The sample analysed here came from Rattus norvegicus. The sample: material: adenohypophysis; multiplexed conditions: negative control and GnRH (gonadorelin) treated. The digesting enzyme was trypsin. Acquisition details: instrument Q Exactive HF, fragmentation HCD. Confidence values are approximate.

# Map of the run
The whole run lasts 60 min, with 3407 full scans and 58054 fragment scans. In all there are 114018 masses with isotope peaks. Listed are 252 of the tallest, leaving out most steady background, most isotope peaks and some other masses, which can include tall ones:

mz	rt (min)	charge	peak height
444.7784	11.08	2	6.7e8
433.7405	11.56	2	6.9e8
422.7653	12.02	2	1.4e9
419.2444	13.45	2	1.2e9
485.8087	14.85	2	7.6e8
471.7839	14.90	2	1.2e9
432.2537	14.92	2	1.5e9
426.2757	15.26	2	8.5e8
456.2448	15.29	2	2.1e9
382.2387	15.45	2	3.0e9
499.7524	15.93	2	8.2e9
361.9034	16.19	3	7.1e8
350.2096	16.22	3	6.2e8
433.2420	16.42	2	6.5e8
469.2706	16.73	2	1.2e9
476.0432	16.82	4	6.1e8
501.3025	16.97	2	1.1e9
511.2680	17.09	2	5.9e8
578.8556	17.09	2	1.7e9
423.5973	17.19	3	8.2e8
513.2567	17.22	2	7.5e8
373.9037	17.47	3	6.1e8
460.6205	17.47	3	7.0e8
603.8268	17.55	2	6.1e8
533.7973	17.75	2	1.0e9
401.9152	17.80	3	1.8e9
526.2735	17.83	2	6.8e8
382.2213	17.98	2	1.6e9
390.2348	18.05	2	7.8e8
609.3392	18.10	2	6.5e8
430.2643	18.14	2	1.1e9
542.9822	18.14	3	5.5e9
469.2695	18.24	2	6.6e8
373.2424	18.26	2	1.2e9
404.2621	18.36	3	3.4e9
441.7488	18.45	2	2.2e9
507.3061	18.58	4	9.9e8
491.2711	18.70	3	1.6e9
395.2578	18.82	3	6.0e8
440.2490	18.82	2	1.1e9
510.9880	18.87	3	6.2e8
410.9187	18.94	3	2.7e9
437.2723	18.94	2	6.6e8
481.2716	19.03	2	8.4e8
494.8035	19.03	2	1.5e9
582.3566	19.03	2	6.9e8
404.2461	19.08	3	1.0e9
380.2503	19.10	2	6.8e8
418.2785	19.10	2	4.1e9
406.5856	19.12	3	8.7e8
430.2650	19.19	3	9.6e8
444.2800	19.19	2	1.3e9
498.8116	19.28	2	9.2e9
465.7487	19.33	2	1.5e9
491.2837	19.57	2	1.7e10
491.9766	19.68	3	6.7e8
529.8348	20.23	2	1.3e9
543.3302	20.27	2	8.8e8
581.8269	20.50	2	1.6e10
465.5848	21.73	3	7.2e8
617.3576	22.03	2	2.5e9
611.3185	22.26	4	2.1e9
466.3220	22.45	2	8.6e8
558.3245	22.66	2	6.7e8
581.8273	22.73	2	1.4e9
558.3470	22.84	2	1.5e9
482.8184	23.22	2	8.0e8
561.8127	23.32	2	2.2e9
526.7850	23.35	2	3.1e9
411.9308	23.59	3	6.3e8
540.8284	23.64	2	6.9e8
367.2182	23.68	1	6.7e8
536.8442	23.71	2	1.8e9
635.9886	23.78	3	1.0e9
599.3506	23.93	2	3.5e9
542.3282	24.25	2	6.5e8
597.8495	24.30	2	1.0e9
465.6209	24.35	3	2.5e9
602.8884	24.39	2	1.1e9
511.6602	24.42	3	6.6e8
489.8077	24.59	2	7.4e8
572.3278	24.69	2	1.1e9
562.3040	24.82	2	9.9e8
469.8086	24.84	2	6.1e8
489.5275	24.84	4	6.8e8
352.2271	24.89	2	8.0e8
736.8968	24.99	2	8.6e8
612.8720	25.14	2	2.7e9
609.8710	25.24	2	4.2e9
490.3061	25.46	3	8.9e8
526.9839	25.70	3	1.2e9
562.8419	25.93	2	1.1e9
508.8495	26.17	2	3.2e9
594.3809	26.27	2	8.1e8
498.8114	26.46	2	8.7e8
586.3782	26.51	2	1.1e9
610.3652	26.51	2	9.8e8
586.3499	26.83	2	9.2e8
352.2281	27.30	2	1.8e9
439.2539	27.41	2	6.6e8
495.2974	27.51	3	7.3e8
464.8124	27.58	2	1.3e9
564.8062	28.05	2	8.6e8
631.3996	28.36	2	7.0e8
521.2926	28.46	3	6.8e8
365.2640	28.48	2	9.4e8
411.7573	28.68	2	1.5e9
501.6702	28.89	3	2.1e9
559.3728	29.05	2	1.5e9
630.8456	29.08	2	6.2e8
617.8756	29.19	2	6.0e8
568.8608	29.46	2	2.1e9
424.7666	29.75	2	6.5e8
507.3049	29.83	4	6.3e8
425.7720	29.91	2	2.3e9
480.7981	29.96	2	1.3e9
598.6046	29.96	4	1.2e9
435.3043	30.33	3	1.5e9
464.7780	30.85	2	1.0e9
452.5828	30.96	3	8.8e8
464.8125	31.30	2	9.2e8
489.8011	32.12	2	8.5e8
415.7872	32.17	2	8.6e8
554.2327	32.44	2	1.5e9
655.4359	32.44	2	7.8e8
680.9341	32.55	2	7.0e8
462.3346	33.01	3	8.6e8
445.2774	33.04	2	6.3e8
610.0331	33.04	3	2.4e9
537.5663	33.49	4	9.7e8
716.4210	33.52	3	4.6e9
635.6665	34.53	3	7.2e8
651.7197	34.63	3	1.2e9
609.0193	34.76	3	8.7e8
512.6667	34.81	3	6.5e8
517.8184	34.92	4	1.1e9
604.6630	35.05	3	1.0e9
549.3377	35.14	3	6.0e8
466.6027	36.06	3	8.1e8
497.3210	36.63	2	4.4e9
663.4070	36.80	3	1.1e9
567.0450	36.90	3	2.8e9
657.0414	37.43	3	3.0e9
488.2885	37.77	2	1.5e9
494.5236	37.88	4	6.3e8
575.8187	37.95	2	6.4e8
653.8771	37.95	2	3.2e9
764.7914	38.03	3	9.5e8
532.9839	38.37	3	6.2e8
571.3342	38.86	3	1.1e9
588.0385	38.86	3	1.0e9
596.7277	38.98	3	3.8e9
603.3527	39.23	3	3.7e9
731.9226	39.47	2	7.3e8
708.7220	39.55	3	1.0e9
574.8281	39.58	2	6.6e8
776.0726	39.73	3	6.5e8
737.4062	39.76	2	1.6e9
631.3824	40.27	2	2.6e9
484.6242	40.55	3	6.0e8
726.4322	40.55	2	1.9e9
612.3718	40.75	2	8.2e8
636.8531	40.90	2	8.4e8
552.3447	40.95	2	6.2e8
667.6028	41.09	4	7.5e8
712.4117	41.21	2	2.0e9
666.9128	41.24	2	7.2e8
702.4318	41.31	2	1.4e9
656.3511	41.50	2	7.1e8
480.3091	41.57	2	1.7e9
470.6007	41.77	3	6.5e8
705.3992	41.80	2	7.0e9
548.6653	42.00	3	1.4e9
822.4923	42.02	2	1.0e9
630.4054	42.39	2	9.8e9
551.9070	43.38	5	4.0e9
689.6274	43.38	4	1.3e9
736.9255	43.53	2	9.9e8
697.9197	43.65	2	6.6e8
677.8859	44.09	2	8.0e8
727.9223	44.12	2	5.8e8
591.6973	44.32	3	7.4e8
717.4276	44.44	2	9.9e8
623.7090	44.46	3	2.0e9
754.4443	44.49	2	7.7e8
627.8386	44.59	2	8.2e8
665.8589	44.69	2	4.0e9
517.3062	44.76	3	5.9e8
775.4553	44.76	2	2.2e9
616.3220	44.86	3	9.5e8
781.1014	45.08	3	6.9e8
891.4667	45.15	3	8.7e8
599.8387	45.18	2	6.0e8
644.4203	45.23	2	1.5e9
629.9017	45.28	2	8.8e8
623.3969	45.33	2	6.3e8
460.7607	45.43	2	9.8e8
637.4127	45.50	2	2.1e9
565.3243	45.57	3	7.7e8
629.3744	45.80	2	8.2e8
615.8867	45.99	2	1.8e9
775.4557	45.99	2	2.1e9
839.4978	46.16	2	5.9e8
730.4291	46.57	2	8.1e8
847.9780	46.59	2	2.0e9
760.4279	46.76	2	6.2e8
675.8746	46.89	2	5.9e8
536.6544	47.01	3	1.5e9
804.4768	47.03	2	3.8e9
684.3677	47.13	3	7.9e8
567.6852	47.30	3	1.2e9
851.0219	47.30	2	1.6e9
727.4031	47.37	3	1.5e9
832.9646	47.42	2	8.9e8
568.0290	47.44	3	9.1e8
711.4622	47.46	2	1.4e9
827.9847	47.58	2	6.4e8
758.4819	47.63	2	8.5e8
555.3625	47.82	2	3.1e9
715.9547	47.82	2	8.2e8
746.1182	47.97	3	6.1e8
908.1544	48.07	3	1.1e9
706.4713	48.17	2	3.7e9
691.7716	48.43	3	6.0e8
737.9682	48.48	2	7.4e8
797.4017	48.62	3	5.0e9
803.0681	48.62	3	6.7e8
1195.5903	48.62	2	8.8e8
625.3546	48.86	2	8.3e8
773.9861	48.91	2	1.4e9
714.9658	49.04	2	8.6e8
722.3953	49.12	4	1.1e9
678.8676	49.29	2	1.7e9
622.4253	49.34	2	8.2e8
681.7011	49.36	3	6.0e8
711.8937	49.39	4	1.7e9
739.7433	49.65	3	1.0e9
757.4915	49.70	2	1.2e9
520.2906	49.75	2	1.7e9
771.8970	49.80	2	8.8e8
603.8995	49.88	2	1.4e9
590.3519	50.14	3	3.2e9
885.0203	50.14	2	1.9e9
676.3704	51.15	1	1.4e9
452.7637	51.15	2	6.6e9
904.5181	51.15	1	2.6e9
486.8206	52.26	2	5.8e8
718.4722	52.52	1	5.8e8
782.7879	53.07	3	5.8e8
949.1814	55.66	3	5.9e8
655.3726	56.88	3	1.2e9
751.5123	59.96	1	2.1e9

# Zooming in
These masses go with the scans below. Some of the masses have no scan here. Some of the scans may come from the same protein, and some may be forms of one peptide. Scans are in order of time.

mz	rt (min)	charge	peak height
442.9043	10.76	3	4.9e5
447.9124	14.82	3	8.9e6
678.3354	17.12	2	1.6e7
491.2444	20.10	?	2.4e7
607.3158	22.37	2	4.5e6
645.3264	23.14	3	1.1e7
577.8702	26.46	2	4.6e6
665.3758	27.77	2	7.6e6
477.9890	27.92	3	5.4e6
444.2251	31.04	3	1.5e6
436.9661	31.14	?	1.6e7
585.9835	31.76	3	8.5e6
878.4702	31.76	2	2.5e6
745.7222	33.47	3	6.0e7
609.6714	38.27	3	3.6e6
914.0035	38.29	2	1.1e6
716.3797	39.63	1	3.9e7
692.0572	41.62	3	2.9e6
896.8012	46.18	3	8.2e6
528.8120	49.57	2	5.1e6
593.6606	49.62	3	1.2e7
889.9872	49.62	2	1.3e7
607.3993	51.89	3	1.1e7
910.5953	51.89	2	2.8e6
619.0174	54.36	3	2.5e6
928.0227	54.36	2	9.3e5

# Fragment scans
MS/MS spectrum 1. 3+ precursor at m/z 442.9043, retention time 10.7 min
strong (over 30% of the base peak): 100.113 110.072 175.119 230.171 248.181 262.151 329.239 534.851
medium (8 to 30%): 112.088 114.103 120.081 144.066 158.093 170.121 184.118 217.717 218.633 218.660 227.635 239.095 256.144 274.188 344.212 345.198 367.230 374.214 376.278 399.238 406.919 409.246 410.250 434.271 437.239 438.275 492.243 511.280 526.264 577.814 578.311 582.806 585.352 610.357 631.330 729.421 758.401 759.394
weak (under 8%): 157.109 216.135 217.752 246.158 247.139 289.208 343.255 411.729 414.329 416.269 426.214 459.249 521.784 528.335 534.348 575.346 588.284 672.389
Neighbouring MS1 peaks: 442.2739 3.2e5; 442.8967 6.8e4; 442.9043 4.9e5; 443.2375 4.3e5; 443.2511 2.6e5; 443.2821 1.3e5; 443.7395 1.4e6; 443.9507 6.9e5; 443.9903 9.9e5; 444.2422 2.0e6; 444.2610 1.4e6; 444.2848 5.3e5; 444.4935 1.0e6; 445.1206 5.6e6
Putative peptide: unidentified

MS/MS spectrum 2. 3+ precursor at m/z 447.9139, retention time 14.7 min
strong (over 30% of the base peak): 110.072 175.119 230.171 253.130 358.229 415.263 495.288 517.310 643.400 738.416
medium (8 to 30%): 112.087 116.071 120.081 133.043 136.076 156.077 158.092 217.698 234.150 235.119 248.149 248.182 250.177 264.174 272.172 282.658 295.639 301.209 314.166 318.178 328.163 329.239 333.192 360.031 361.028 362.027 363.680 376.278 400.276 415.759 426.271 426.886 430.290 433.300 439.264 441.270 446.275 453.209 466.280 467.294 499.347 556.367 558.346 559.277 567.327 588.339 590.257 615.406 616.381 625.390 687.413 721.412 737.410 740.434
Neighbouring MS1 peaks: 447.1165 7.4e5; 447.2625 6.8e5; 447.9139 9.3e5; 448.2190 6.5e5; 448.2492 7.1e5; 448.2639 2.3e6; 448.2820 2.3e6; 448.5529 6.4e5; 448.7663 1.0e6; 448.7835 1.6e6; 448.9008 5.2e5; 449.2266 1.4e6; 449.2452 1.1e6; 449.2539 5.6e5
Putative peptide: [+229.1629]-AGHC[+57.0215]AVAIGTR
Assignment confidence: 99%
Could also be: none
Protein: Host cell factor 2 (Hcfc2, Q5RKG2)
Assigned peaks:
- 110.072: imm H
- 112.087: imm R-NH3
- 133.043: imm C(cam)
- 158.092: y1-NH3
- 175.119: y1
- 230.171: whole tag
- 248.149: b3^2+
- 301.209: b1
- 328.163: b4^2+
- 333.192: y3
- 358.229: b2
- 363.680: b5^2+
- 446.275: y4
- 467.294: a3
- 495.288: b3
- 517.310: y5
- 616.381: y6
- 687.413: y7

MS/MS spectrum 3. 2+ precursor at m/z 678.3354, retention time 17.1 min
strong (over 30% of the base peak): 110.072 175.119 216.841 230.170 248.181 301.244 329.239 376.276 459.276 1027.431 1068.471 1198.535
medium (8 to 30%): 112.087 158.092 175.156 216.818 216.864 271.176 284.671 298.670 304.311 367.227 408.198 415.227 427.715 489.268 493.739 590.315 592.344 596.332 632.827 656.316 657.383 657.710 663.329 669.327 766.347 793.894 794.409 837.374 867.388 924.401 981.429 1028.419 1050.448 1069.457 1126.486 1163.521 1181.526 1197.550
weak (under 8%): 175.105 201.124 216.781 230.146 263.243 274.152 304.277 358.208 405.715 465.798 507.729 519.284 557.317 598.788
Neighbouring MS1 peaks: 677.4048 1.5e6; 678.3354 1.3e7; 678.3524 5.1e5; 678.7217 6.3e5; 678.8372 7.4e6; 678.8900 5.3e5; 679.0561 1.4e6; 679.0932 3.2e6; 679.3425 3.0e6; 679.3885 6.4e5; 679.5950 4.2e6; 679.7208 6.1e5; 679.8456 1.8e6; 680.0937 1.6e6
Putative peptide: [+229.1629]-VC[+57.0215]TSC[+57.0215]SGSLR
Assignment confidence: 99%
Could also be: none
Protein: Arf-GAP domain and FG repeat-containing protein 1 (Agfg1, Q4KLH5)
Assigned peaks:
- 112.087: imm R-NH3
- 158.092: y1-NH3
- 175.119: y1
- 230.170: whole tag
- 271.176: y2-NH3
- 301.244: a1
- 329.239: b1
- 358.208: y3-NH3
- 415.227: y4-NH3
- 489.268: b2
- 519.284: y5
- 590.315: b3
- 669.327: parent-H2O^2+
- 766.347: y7
- 837.374: b5
- 867.388: y8
- 924.401: b6
- 981.429: b7
- 1027.431: y9
- 1050.448: b8-H2O
- 1068.471: b8
- 1163.521: b9-H2O
- 1181.526: b9

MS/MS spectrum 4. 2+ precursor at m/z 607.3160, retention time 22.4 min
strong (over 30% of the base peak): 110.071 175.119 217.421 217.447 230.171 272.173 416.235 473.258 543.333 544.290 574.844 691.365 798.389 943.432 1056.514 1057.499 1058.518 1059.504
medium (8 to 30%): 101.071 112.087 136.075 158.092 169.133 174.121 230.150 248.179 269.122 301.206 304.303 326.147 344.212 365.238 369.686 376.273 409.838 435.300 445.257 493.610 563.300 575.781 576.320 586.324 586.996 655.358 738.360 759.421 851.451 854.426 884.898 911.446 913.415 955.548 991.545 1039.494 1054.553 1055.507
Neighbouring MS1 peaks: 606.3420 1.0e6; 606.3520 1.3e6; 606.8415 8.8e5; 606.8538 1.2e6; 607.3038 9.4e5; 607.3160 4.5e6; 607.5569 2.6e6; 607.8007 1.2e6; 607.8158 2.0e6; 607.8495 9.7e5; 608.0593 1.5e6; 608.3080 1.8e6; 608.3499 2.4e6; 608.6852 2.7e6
Putative peptide: [+229.1629]-ADFQYGQR
Assignment confidence: 99%
Could also be: none
Protein: Alpha/beta hydrolase domain-containing protein 17A (Abhd17a, Q5XIJ5)
Assigned peaks:
- 101.071: imm Q
- 112.087: imm R-NH3
- 136.075: imm Y
- 158.092: y1-NH3
- 175.119: y1
- 230.171: whole tag
- 301.206: b1
- 416.235: b2
- 563.300: b3
- 691.365: b4
- 798.389: y6
- 854.426: b5
- 911.446: b6
- 913.415: y7
- 1039.494: b7

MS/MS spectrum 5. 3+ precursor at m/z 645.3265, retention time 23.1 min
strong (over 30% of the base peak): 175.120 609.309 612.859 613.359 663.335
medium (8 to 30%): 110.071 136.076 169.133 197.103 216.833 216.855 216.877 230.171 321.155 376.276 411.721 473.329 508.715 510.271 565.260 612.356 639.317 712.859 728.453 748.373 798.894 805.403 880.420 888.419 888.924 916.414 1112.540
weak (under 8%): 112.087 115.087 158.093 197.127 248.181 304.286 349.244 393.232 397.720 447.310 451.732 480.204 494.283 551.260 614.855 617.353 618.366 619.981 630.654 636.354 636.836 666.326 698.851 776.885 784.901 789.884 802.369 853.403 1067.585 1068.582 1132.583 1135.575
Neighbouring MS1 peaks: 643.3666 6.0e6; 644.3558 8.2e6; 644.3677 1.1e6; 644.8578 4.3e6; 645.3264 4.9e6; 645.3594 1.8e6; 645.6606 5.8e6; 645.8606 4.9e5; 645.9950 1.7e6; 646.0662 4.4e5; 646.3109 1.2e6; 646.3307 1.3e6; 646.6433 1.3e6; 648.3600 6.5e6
Putative peptide: [+229.1629]-YTDGRPVNYEATYR
Assignment confidence: 99%
Could also be: none
Protein: Rhomboid-related protein 4 (Rhbdd1, Q4V8F3)
Assigned peaks:
- 112.087: imm R-NH3
- 136.076: imm Y
- 158.093: y1-NH3
- 169.133: int PV-CO
- 175.120: y1
- 197.127: int PV
- 230.171: whole tag
- 321.155: y2-NH3
- 393.232: b1
- 411.721: b5^2+
- 451.732: b6-NH3^2+
- 494.283: b2
- 510.271: y4
- 609.309: b3
- 639.317: y5
- 663.335: y11^2+
- 666.326: b4
- 712.859: b10^2+
- 748.373: b11^2+
- 789.884: b12-H2O^2+
- 798.894: b12^2+
- 802.369: y6
- 805.403: b5-NH3
- 880.420: b13^2+
- 916.414: y7
- 1112.540: y9
- 1132.583: b8

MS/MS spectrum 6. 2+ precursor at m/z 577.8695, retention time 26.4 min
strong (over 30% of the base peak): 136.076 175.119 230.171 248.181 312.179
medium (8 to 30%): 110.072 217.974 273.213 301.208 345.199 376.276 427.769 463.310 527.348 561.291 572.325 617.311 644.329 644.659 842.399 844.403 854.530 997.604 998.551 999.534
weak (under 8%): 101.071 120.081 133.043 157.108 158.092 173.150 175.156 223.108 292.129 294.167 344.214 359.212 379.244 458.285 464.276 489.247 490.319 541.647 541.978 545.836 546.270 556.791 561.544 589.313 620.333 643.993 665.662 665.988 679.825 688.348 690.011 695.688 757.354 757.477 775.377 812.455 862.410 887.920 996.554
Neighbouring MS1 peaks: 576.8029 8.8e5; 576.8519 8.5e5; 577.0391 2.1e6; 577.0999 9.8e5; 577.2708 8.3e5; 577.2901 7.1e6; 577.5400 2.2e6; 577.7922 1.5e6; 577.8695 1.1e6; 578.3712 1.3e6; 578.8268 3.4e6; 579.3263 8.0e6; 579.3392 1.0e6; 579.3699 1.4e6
Putative peptide: [+229.1629]-APPGLNK[+229.1629]
Assignment confidence: 85%
Could also be: none
Protein: Protein dispatched homolog 2 (Disp2, D3ZBZ6)
Assigned peaks:
- 230.171: whole tag
- 273.213: a1
- 301.208: b1
- 376.276: y1
- 379.244: y5^2+
- 427.769: y6^2+
- 490.319: y2
- 757.477: y5
- 854.530: y6

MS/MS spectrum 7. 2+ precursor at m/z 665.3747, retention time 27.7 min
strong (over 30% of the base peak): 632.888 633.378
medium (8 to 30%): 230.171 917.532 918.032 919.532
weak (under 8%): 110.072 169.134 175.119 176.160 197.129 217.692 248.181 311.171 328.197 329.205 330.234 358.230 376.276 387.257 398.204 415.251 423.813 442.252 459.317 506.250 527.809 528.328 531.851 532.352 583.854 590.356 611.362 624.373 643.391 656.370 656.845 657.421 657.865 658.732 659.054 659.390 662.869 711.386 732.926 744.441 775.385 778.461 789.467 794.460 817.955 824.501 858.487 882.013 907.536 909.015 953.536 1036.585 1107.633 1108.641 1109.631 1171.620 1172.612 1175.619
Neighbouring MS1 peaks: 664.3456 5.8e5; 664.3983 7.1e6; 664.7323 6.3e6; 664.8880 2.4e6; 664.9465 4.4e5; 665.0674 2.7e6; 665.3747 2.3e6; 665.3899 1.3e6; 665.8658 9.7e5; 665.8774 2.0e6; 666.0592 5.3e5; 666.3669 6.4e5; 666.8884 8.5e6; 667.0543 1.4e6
Putative peptide: [+229.1629]-M[+15.9949]EPATPLAVR
Assignment confidence: 90%
Could also be: none
Protein: Rab3 GTPase-activating protein non-catalytic subunit (Rab3gap2, Q5U1Z0)
Assigned peaks:
- 175.119: y1
- 230.171: whole tag
- 328.197: y3-NH3
- 442.252: b2-CH4SO
- 506.250: b2
- 633.378: parent-CH4SO^2+
- 656.370: parent-H2O^2+
- 711.386: b5-CH4SO
- 775.385: b5
- 824.501: y8
- 953.536: y9

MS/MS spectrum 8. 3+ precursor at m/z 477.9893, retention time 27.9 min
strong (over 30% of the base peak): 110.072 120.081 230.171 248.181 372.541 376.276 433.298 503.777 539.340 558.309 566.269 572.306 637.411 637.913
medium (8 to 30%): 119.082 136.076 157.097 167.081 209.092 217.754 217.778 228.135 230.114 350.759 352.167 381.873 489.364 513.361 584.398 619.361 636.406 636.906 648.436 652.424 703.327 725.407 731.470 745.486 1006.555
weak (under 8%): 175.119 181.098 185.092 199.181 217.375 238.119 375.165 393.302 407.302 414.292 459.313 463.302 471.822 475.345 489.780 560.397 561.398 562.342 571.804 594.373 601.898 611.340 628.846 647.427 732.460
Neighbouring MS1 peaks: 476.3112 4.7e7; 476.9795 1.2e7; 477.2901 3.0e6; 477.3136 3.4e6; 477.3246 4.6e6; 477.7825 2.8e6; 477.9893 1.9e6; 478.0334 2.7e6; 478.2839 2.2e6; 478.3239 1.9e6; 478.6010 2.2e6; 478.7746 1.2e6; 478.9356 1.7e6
Putative peptide: [+229.1629]-K[+229.1629]LLEGGK[+229.1629]
Assignment confidence: 90%
Could also be: none
Protein: Rab3 GTPase-activating protein non-catalytic subunit (Rab3gap2, Q5U1Z0)
Assigned peaks:
- 230.171: whole tag
- 350.759: b2^2+
- 376.276: y1
- 407.302: b3^2+
- 433.298: y2
- 471.822: b4^2+
- 619.361: y4
Probably mixed in: [+229.1629]-AIVAFHGGNYR/3 at m/z 478.60, with y1 175.119, b2 414.292, b3 513.361, y5 566.269, b4 584.398, y6 703.327, b5 731.470

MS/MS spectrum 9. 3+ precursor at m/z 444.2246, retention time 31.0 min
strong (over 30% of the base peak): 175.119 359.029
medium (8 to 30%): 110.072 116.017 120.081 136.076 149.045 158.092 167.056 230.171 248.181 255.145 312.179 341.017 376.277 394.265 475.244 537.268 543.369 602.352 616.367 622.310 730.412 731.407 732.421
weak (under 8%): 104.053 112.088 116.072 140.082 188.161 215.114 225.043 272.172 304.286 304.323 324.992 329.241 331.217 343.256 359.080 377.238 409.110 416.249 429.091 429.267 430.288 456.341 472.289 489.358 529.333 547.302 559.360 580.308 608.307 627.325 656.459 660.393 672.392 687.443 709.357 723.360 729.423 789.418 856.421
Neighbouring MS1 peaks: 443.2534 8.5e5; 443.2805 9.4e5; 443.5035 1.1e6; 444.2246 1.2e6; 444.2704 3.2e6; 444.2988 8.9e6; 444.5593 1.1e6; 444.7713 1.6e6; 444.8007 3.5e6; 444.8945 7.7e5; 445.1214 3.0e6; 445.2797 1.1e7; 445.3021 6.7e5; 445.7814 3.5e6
Putative peptide: [+229.1629]-FC[+57.0215]ATFYHR
Assignment confidence: 99%
Could also be: none
Protein: Protein dispatched homolog 2 (Disp2, D3ZBZ6)
Assigned peaks:
- 110.072: imm H
- 112.088: imm R-NH3
- 120.081: imm F
- 136.076: imm Y
- 158.092: y1-NH3
- 175.119: y1
- 230.171: whole tag
- 312.179: y2
- 377.238: b1
- 475.244: y3
- 537.268: b2
- 580.308: a3
- 608.307: b3
- 622.310: y4
- 709.357: b4
- 723.360: y5
- 856.421: b5

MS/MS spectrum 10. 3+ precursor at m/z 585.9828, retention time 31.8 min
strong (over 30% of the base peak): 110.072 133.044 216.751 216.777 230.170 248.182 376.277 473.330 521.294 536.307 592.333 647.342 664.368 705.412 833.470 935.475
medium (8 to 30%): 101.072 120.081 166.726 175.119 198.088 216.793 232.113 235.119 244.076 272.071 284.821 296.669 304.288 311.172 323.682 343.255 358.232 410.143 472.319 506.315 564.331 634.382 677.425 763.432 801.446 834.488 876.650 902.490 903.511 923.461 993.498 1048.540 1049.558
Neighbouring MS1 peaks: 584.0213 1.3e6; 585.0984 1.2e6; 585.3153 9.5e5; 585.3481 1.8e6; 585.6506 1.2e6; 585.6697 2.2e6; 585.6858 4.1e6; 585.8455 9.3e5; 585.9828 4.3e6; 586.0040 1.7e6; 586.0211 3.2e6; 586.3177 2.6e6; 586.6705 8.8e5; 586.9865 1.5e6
Putative peptide: [+229.1629]-QYALQC[+57.0215]VQC[+57.0215]K[+229.1629]
Assignment confidence: 99%
Could also be: none
Protein: Four and a half LIM domains protein 2 (Fhl2, O35115)
Assigned peaks:
- 101.072: imm Q
- 133.044: imm C(cam)
- 230.170: whole tag
- 358.232: b1
- 376.277: y1
- 521.294: b2
- 536.307: y2
- 564.331: a3
- 592.333: b3
- 647.342: y3-NH3
- 664.368: y3
- 705.412: b4
- 763.432: y4
- 833.470: b5
- 923.461: y5
- 993.498: b6

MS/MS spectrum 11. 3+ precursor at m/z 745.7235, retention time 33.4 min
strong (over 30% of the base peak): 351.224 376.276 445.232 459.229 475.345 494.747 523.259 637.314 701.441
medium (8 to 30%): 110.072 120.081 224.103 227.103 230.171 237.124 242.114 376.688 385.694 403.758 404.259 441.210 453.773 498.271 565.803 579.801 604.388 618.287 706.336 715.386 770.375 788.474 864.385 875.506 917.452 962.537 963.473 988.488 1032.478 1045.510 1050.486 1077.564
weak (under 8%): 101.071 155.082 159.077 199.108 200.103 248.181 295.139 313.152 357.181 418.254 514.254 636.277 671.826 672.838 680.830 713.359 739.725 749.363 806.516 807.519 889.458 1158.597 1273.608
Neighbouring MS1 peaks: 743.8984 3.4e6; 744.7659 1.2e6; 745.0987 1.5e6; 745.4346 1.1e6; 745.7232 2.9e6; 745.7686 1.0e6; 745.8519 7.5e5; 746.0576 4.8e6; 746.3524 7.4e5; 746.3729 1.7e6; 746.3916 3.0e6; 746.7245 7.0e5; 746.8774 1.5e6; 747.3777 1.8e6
Putative peptide: no peptide assigned

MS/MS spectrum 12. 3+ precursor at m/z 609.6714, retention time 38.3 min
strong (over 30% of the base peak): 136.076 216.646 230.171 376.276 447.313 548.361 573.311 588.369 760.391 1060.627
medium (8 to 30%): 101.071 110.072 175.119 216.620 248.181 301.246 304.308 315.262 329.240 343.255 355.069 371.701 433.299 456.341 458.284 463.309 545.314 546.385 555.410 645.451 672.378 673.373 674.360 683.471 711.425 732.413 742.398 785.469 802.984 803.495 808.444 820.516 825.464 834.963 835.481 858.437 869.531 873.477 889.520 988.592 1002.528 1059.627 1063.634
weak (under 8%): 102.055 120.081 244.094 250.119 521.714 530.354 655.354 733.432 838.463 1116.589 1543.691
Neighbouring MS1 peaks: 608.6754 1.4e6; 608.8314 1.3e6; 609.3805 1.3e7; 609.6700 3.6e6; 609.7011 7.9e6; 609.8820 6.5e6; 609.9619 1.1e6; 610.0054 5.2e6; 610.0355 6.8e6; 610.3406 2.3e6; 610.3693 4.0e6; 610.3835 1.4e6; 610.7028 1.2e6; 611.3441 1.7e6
Putative peptide: [+229.1629]-DVTQSLENYTAK[+229.1629]
Assignment confidence: 98%
Could also be: none
Protein: Trafficking protein particle complex subunit 9 (Trappc9, E9PU02)
Assigned peaks:
- 101.071: imm Q
- 102.055: imm E
- 136.076: imm Y
- 230.171: whole tag
- 376.276: y1
- 447.313: y2
- 530.354: y3-H2O
- 545.314: b3
- 548.361: y3
- 673.373: b4
- 711.425: y4
- 742.398: b5-H2O
- 808.444: y5-NH3
- 825.464: y5
- 1002.528: b7

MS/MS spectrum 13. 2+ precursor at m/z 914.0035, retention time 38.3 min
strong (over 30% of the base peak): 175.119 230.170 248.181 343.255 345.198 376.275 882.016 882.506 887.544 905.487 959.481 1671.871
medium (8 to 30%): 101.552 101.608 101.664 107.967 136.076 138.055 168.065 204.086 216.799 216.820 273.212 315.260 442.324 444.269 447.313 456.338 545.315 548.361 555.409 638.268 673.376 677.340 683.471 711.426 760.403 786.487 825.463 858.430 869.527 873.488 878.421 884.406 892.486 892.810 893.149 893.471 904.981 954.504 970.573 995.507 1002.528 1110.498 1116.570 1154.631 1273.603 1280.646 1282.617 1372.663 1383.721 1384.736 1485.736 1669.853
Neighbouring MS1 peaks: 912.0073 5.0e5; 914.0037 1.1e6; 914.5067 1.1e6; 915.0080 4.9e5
The same neutral mass as scan 12, at another charge and at about the same time. The peaks in common include scan 12's b3, b4, b7, y1, y2, y3, y4 and y5.
Putative peptide: [+229.1629]-DVTQSLENYTAK[+229.1629]
Assignment confidence: 99%
Could also be: none
Protein: Trafficking protein particle complex subunit 9 (Trappc9, E9PU02)
Assigned peaks:
- 136.076: imm Y
- 230.170: whole tag
- 345.198: b1
- 376.275: y1
- 444.269: b2
- 447.313: y2
- 545.315: b3
- 548.361: y3
- 673.376: b4
- 711.426: y4
- 760.403: b5
- 825.463: y5
- 873.488: b6
- 904.981: parent-H2O^2+
- 905.487: parent-NH3^2+
- 954.504: y6
- 1002.528: b7
- 1116.570: b8
- 1154.631: y8
- 1383.721: y10
- 1384.736: y10 iso1

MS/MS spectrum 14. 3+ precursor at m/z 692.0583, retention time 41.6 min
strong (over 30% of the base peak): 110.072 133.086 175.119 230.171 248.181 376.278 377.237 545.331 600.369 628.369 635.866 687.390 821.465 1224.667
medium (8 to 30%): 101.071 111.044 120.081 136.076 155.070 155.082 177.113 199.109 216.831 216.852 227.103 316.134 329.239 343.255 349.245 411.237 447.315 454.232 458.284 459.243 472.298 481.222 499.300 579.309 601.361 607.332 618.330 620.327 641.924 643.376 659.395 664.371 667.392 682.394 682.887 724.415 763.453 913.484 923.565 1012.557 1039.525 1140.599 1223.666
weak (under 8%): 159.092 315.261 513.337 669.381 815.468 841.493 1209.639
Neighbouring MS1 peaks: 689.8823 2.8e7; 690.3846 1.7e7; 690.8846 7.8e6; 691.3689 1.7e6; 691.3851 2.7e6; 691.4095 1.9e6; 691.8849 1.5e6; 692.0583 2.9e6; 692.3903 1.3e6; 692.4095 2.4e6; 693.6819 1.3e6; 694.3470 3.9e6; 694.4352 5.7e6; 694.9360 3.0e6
Putative peptide: [+229.1629]-VETQPEVQLPGPAPNIR
Assignment confidence: 99%
Could also be: none
Protein: Neogenin (Neo1, P97603)
Assigned peaks:
- 101.071: imm Q
- 175.119: y1
- 230.171: whole tag
- 329.239: b1
- 411.237: y8^2+
- 454.232: int QPEV
- 458.284: b2
- 499.300: y4
- 659.395: a4
- 664.371: int PEVQLP
- 667.392: y6
- 669.381: b4-H2O
- 687.390: b4
- 724.415: y7
- 821.465: y8
- 913.484: b6
- 1012.557: b7
- 1140.599: b8

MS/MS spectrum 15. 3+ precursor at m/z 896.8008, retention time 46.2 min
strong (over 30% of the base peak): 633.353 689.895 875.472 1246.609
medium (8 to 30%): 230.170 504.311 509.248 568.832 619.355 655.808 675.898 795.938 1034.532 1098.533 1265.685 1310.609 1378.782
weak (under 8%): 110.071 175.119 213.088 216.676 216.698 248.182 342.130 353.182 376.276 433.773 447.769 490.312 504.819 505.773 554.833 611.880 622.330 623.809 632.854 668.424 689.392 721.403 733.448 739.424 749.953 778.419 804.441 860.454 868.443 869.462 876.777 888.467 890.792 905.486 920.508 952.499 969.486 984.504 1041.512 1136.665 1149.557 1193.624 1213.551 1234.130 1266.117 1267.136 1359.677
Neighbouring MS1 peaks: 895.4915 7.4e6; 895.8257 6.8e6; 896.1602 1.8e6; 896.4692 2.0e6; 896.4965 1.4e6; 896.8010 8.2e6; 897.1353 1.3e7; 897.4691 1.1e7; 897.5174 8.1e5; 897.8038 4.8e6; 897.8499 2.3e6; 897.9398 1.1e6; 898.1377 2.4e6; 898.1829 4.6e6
Putative peptide: [+229.1629]-K[+229.1629]C[+57.0215]FIEEIPDETM[+15.9949]VIGNYR
Assignment confidence: 99%
Could also be: none
Protein: Transmembrane emp24 domain-containing protein 9 (Tmed9, Q5I0E7)
Assigned peaks:
- 175.119: y1
- 213.088: int PD
- 230.170: whole tag
- 342.130: int PDE
- 447.769: b3^2+
- 504.311: b4^2+
- 509.248: y4
- 568.832: b5^2+
- 622.330: y5
- 623.809: y11-CH4SO^2+
- 633.353: b6^2+
- 655.808: y11^2+
- 689.895: b7^2+
- 721.403: y6
- 795.938: b9^2+
- 804.441: y7-CH4SO
- 860.454: b10^2+
- 868.443: y7
- 875.472: parent-CH4SO^3+
- 890.792: parent-H2O^3+
- 905.486: y8-CH4SO
- 969.486: y8
- 984.504: b12^2+
- 1034.532: y9-CH4SO
- 1098.533: y9
- 1136.665: b5
- 1149.557: y10-CH4SO
- 1213.551: y10
- 1246.609: y11-CH4SO
- 1310.609: y11
- 1378.782: b7

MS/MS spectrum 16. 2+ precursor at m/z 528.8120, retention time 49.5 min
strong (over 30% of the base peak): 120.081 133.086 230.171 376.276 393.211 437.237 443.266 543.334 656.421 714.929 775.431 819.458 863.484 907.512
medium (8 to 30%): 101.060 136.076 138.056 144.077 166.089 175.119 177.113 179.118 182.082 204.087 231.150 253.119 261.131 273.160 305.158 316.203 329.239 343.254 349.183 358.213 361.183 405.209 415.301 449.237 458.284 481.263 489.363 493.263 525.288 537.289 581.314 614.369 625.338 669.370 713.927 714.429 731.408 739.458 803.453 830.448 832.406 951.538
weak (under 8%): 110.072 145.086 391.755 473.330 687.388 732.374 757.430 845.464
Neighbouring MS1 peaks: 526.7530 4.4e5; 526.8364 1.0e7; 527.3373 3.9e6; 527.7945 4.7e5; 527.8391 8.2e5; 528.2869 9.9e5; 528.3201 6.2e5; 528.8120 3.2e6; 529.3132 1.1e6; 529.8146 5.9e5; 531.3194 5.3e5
Putative peptide: no peptide assigned

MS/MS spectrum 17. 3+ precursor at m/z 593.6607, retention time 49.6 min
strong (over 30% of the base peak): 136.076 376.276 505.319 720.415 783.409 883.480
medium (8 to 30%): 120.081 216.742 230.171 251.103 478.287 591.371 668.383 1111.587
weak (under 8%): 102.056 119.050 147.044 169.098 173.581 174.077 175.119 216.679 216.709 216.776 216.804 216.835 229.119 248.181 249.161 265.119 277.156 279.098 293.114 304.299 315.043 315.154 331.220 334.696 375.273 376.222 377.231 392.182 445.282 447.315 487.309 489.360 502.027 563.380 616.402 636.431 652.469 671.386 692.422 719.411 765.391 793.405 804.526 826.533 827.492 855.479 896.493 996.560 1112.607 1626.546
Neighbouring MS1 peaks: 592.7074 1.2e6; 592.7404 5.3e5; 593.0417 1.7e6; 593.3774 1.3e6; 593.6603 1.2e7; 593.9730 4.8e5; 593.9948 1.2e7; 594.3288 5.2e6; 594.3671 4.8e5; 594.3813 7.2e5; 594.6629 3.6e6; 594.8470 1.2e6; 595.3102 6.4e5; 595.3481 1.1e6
Putative peptide: [+229.1629]-TFLEYLDYEK[+229.1629]
Assignment confidence: 99%
Could also be: none
Protein: Rab3 GTPase-activating protein non-catalytic subunit (Rab3gap2, Q5U1Z0)
Assigned peaks:
- 102.056: imm E
- 120.081: imm F
- 136.076: imm Y
- 229.119: int LD
- 230.171: whole tag
- 249.161: int YL-CO
- 251.103: int DY-CO
- 265.119: int EY-CO
- 277.156: int YL
- 279.098: int DY
- 293.114: int EY
- 331.220: b1
- 334.696: y3^2+
- 376.276: y1
- 392.182: int YLD
- 478.287: b2
- 487.309: y2-H2O
- 505.319: y2
- 563.380: a3
- 591.371: b3
- 668.383: y3
- 692.422: a4
- 720.415: b4
- 783.409: y4
- 855.479: a5
- 883.480: b5
- 896.493: y5
- 996.560: b6
- 1111.587: b7

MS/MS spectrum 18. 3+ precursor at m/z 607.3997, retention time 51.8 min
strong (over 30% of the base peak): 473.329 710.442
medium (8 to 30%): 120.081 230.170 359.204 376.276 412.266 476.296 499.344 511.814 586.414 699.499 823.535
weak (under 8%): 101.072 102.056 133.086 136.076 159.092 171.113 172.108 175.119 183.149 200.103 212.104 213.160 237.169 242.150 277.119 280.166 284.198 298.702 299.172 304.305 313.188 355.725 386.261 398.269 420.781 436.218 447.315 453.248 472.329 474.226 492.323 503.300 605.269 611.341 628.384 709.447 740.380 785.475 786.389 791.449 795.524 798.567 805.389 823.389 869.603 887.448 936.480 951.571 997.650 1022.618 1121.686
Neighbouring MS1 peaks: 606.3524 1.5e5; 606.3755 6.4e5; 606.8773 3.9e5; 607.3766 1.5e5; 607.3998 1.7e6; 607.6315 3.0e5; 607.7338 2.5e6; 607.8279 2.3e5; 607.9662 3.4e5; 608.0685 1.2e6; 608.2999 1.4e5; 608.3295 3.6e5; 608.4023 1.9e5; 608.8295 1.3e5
Putative peptide: [+229.1629]-GVLPNIQAVLLPK[+229.1629]
Assignment confidence: 99%
Could also be: none
Protein: Histone H2A type 1-C (P0C169) (or a close relative)
Assigned peaks:
- 101.072: imm Q
- 171.113: int AV
- 172.108: int QA-CO
- 200.103: int QA
- 212.104: int PN
- 213.160: int VL
- 230.170: whole tag
- 237.169: y2^2+
- 242.150: int IQ
- 284.198: int AVL
- 299.172: int QAV
- 313.188: int IQA
- 376.276: y1
- 386.261: b2
- 453.248: int PNIQ
- 473.329: y2
- 499.344: b3
- 586.414: y3
- 699.499: y4
- 709.447: y11-NH3^2+
- 710.442: b5
- 798.567: y5
- 869.603: y6
- 1022.618: b8
- 1121.686: b9

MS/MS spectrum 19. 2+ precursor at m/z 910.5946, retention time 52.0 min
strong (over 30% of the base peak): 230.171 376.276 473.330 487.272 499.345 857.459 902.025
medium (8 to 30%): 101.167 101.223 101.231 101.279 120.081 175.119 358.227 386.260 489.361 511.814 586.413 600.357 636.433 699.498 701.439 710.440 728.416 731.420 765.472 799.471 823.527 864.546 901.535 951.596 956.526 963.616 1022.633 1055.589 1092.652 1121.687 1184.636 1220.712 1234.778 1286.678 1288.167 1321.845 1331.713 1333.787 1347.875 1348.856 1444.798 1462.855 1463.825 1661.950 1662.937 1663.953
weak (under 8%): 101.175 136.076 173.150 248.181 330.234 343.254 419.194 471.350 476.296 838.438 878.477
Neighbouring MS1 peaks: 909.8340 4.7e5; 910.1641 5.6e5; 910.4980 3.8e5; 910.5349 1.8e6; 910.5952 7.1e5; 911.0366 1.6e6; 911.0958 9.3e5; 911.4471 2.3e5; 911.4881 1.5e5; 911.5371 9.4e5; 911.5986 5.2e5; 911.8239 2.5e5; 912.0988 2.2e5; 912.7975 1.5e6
Same neutral mass as scan 18, at another charge and at about the same time. Shared peaks include that scan's b3, b5, b8, b9, y1, y2, y3 and y4.
Putative peptide: [+229.1629]-GVLPNIQAVLLPK[+229.1629]
Assignment confidence: 99%
Could also be: none
Protein: Histone H2A type 1-C (P0C169) (or a close relative)
Assigned peaks:
- 230.171: whole tag
- 376.276: y1
- 386.260: b2
- 471.350: a3
- 473.330: y2
- 499.345: b3
- 586.413: y3
- 699.498: y4
- 710.440: b5
- 823.527: b6
- 951.596: b7
- 1022.633: b8
- 1121.687: b9
- 1234.778: b10
- 1321.845: y10

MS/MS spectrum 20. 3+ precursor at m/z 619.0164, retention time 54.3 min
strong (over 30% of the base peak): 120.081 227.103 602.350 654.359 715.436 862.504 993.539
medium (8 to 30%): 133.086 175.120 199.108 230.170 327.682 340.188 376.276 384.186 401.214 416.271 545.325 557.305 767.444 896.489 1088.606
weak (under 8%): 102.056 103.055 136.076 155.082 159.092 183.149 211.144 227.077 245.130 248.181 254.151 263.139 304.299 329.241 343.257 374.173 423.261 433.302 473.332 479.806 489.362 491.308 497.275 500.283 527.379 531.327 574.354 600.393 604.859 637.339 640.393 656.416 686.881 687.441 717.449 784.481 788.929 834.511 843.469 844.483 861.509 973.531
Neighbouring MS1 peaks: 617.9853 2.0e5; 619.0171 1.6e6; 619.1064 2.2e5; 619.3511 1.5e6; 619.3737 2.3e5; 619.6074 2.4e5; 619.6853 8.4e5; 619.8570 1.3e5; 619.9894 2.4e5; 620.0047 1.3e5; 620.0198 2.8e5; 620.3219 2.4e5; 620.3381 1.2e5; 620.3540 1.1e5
Putative peptide: [+229.1629]-VSWLFPELPGVPER
Assignment confidence: 99%
Could also be: none
Protein: Putative hydroxypyruvate isomerase (Hyi, F1LZJ4)
Assigned peaks:
- 102.056: imm E
- 120.081: imm F
- 155.082: int PG
- 159.092: imm W
- 175.120: y1
- 183.149: int LP-CO
- 199.108: int PE-CO
- 211.144: int LP
- 227.103: int PE
- 230.170: whole tag
- 245.130: int FP
- 254.151: int PGV
- 327.682: y6^2+
- 329.241: b1
- 340.188: int PEL
- 374.173: int FPE
- 384.186: y3-NH3
- 401.214: y3
- 416.271: b2
- 497.275: y9^2+
- 500.283: y4
- 557.305: y5
- 574.354: a3
- 602.350: b3
- 637.339: y6-NH3
- 654.359: y6
- 687.441: a4
- 715.436: b4
- 767.444: y7
- 834.511: a5
- 862.504: b5
- 896.489: y8
- 993.539: y9
- 1088.606: b7

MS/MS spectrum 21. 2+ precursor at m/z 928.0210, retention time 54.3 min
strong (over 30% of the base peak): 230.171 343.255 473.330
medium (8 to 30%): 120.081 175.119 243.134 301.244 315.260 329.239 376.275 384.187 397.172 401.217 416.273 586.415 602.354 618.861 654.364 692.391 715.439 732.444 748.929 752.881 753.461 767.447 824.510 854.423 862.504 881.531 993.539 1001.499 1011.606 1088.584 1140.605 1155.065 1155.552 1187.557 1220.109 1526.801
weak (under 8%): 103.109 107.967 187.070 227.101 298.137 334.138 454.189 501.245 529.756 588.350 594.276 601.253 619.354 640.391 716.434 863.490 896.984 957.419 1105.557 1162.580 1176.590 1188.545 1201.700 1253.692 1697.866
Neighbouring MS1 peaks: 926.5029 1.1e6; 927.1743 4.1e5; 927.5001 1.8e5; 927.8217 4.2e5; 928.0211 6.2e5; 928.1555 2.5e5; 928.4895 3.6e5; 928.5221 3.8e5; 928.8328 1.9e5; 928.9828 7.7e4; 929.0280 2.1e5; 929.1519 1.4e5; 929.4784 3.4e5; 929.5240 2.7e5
The same neutral mass as scan 20, at another charge and at about the same time. Recurring here: that scan's b4, b5, b7, y1, y3, y6, y7 and y9.
Putative peptide: [+229.1629]-VSWLFPELPGVPER
Assignment confidence: 99%
Could also be: none
Protein: Putative hydroxypyruvate isomerase (Hyi, F1LZJ4)
Assigned peaks:
- 120.081: imm F
- 175.119: y1
- 230.171: whole tag
- 301.244: a1
- 329.239: b1
- 384.187: y3-NH3
- 401.217: y3
- 416.273: b2
- 602.354: b3
- 654.364: y6
- 715.439: b4
- 767.447: y7
- 862.504: b5
- 993.539: y9
- 1088.584: b7
- 1140.605: y10
- 1201.700: b8
- 1253.692: y11
- 1526.801: y13

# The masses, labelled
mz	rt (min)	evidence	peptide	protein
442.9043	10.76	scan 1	unknown	-
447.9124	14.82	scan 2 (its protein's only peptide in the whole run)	[+229.1629]-AGHC[+57.0215]AVAIGTR	Hcfc2 (rests on one peptide)
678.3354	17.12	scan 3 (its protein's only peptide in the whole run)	[+229.1629]-VC[+57.0215]TSC[+57.0215]SGSLR	Agfg1 (rests on one peptide)
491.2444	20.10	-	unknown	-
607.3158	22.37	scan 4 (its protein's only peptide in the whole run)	[+229.1629]-ADFQYGQR	Abhd17a (rests on one peptide)
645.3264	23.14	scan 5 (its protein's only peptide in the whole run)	[+229.1629]-YTDGRPVNYEATYR	Rhbdd1 (rests on one peptide)
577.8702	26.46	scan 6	[+229.1629]-APPGLNK[+229.1629]	Disp2
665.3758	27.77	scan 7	[+229.1629]-M[+15.9949]EPATPLAVR	Rab3gap2
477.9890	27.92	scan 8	[+229.1629]-K[+229.1629]LLEGGK[+229.1629]	Rab3gap2
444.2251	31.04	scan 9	[+229.1629]-FC[+57.0215]ATFYHR	Disp2
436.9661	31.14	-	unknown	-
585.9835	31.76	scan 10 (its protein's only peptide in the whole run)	[+229.1629]-QYALQC[+57.0215]VQC[+57.0215]K[+229.1629]	Fhl2 (rests on one peptide)
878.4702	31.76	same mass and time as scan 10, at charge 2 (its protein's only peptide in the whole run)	[+229.1629]-QYALQC[+57.0215]VQC[+57.0215]K[+229.1629]	Fhl2 (rests on one peptide)
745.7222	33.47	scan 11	unknown	-
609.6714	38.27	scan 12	[+229.1629]-DVTQSLENYTAK[+229.1629]	Trappc9
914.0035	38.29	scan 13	[+229.1629]-DVTQSLENYTAK[+229.1629]	Trappc9
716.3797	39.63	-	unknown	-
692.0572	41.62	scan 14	[+229.1629]-VETQPEVQLPGPAPNIR	Neo1
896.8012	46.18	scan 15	[+229.1629]-K[+229.1629]C[+57.0215]FIEEIPDETM[+15.9949]VIGNYR	Tmed9
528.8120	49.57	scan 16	unknown	-
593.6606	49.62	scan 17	[+229.1629]-TFLEYLDYEK[+229.1629]	Rab3gap2
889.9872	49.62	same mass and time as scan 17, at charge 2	[+229.1629]-TFLEYLDYEK[+229.1629]	Rab3gap2
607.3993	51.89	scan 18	[+229.1629]-GVLPNIQAVLLPK[+229.1629]	Histone H2A type 1-C (P0C169) (or a close relative)
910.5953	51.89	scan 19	[+229.1629]-GVLPNIQAVLLPK[+229.1629]	Histone H2A type 1-C (P0C169) (or a close relative)
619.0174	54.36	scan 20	[+229.1629]-VSWLFPELPGVPER	Hyi
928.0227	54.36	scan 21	[+229.1629]-VSWLFPELPGVPER	Hyi

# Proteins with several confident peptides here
- Scans 6 and 9: 2 peptides of Protein dispatched homolog 2 (Disp2, D3ZBZ6). These scans cover residues 325-332 and 893-899 of its 1346 residues.
- Scans 7, 8 and 17: 3 peptides of Rab3 GTPase-activating protein non-catalytic subunit (Rab3gap2, Q5U1Z0). These scans cover residues 366-375, 710-719 and 927-933 of its 1386 residues.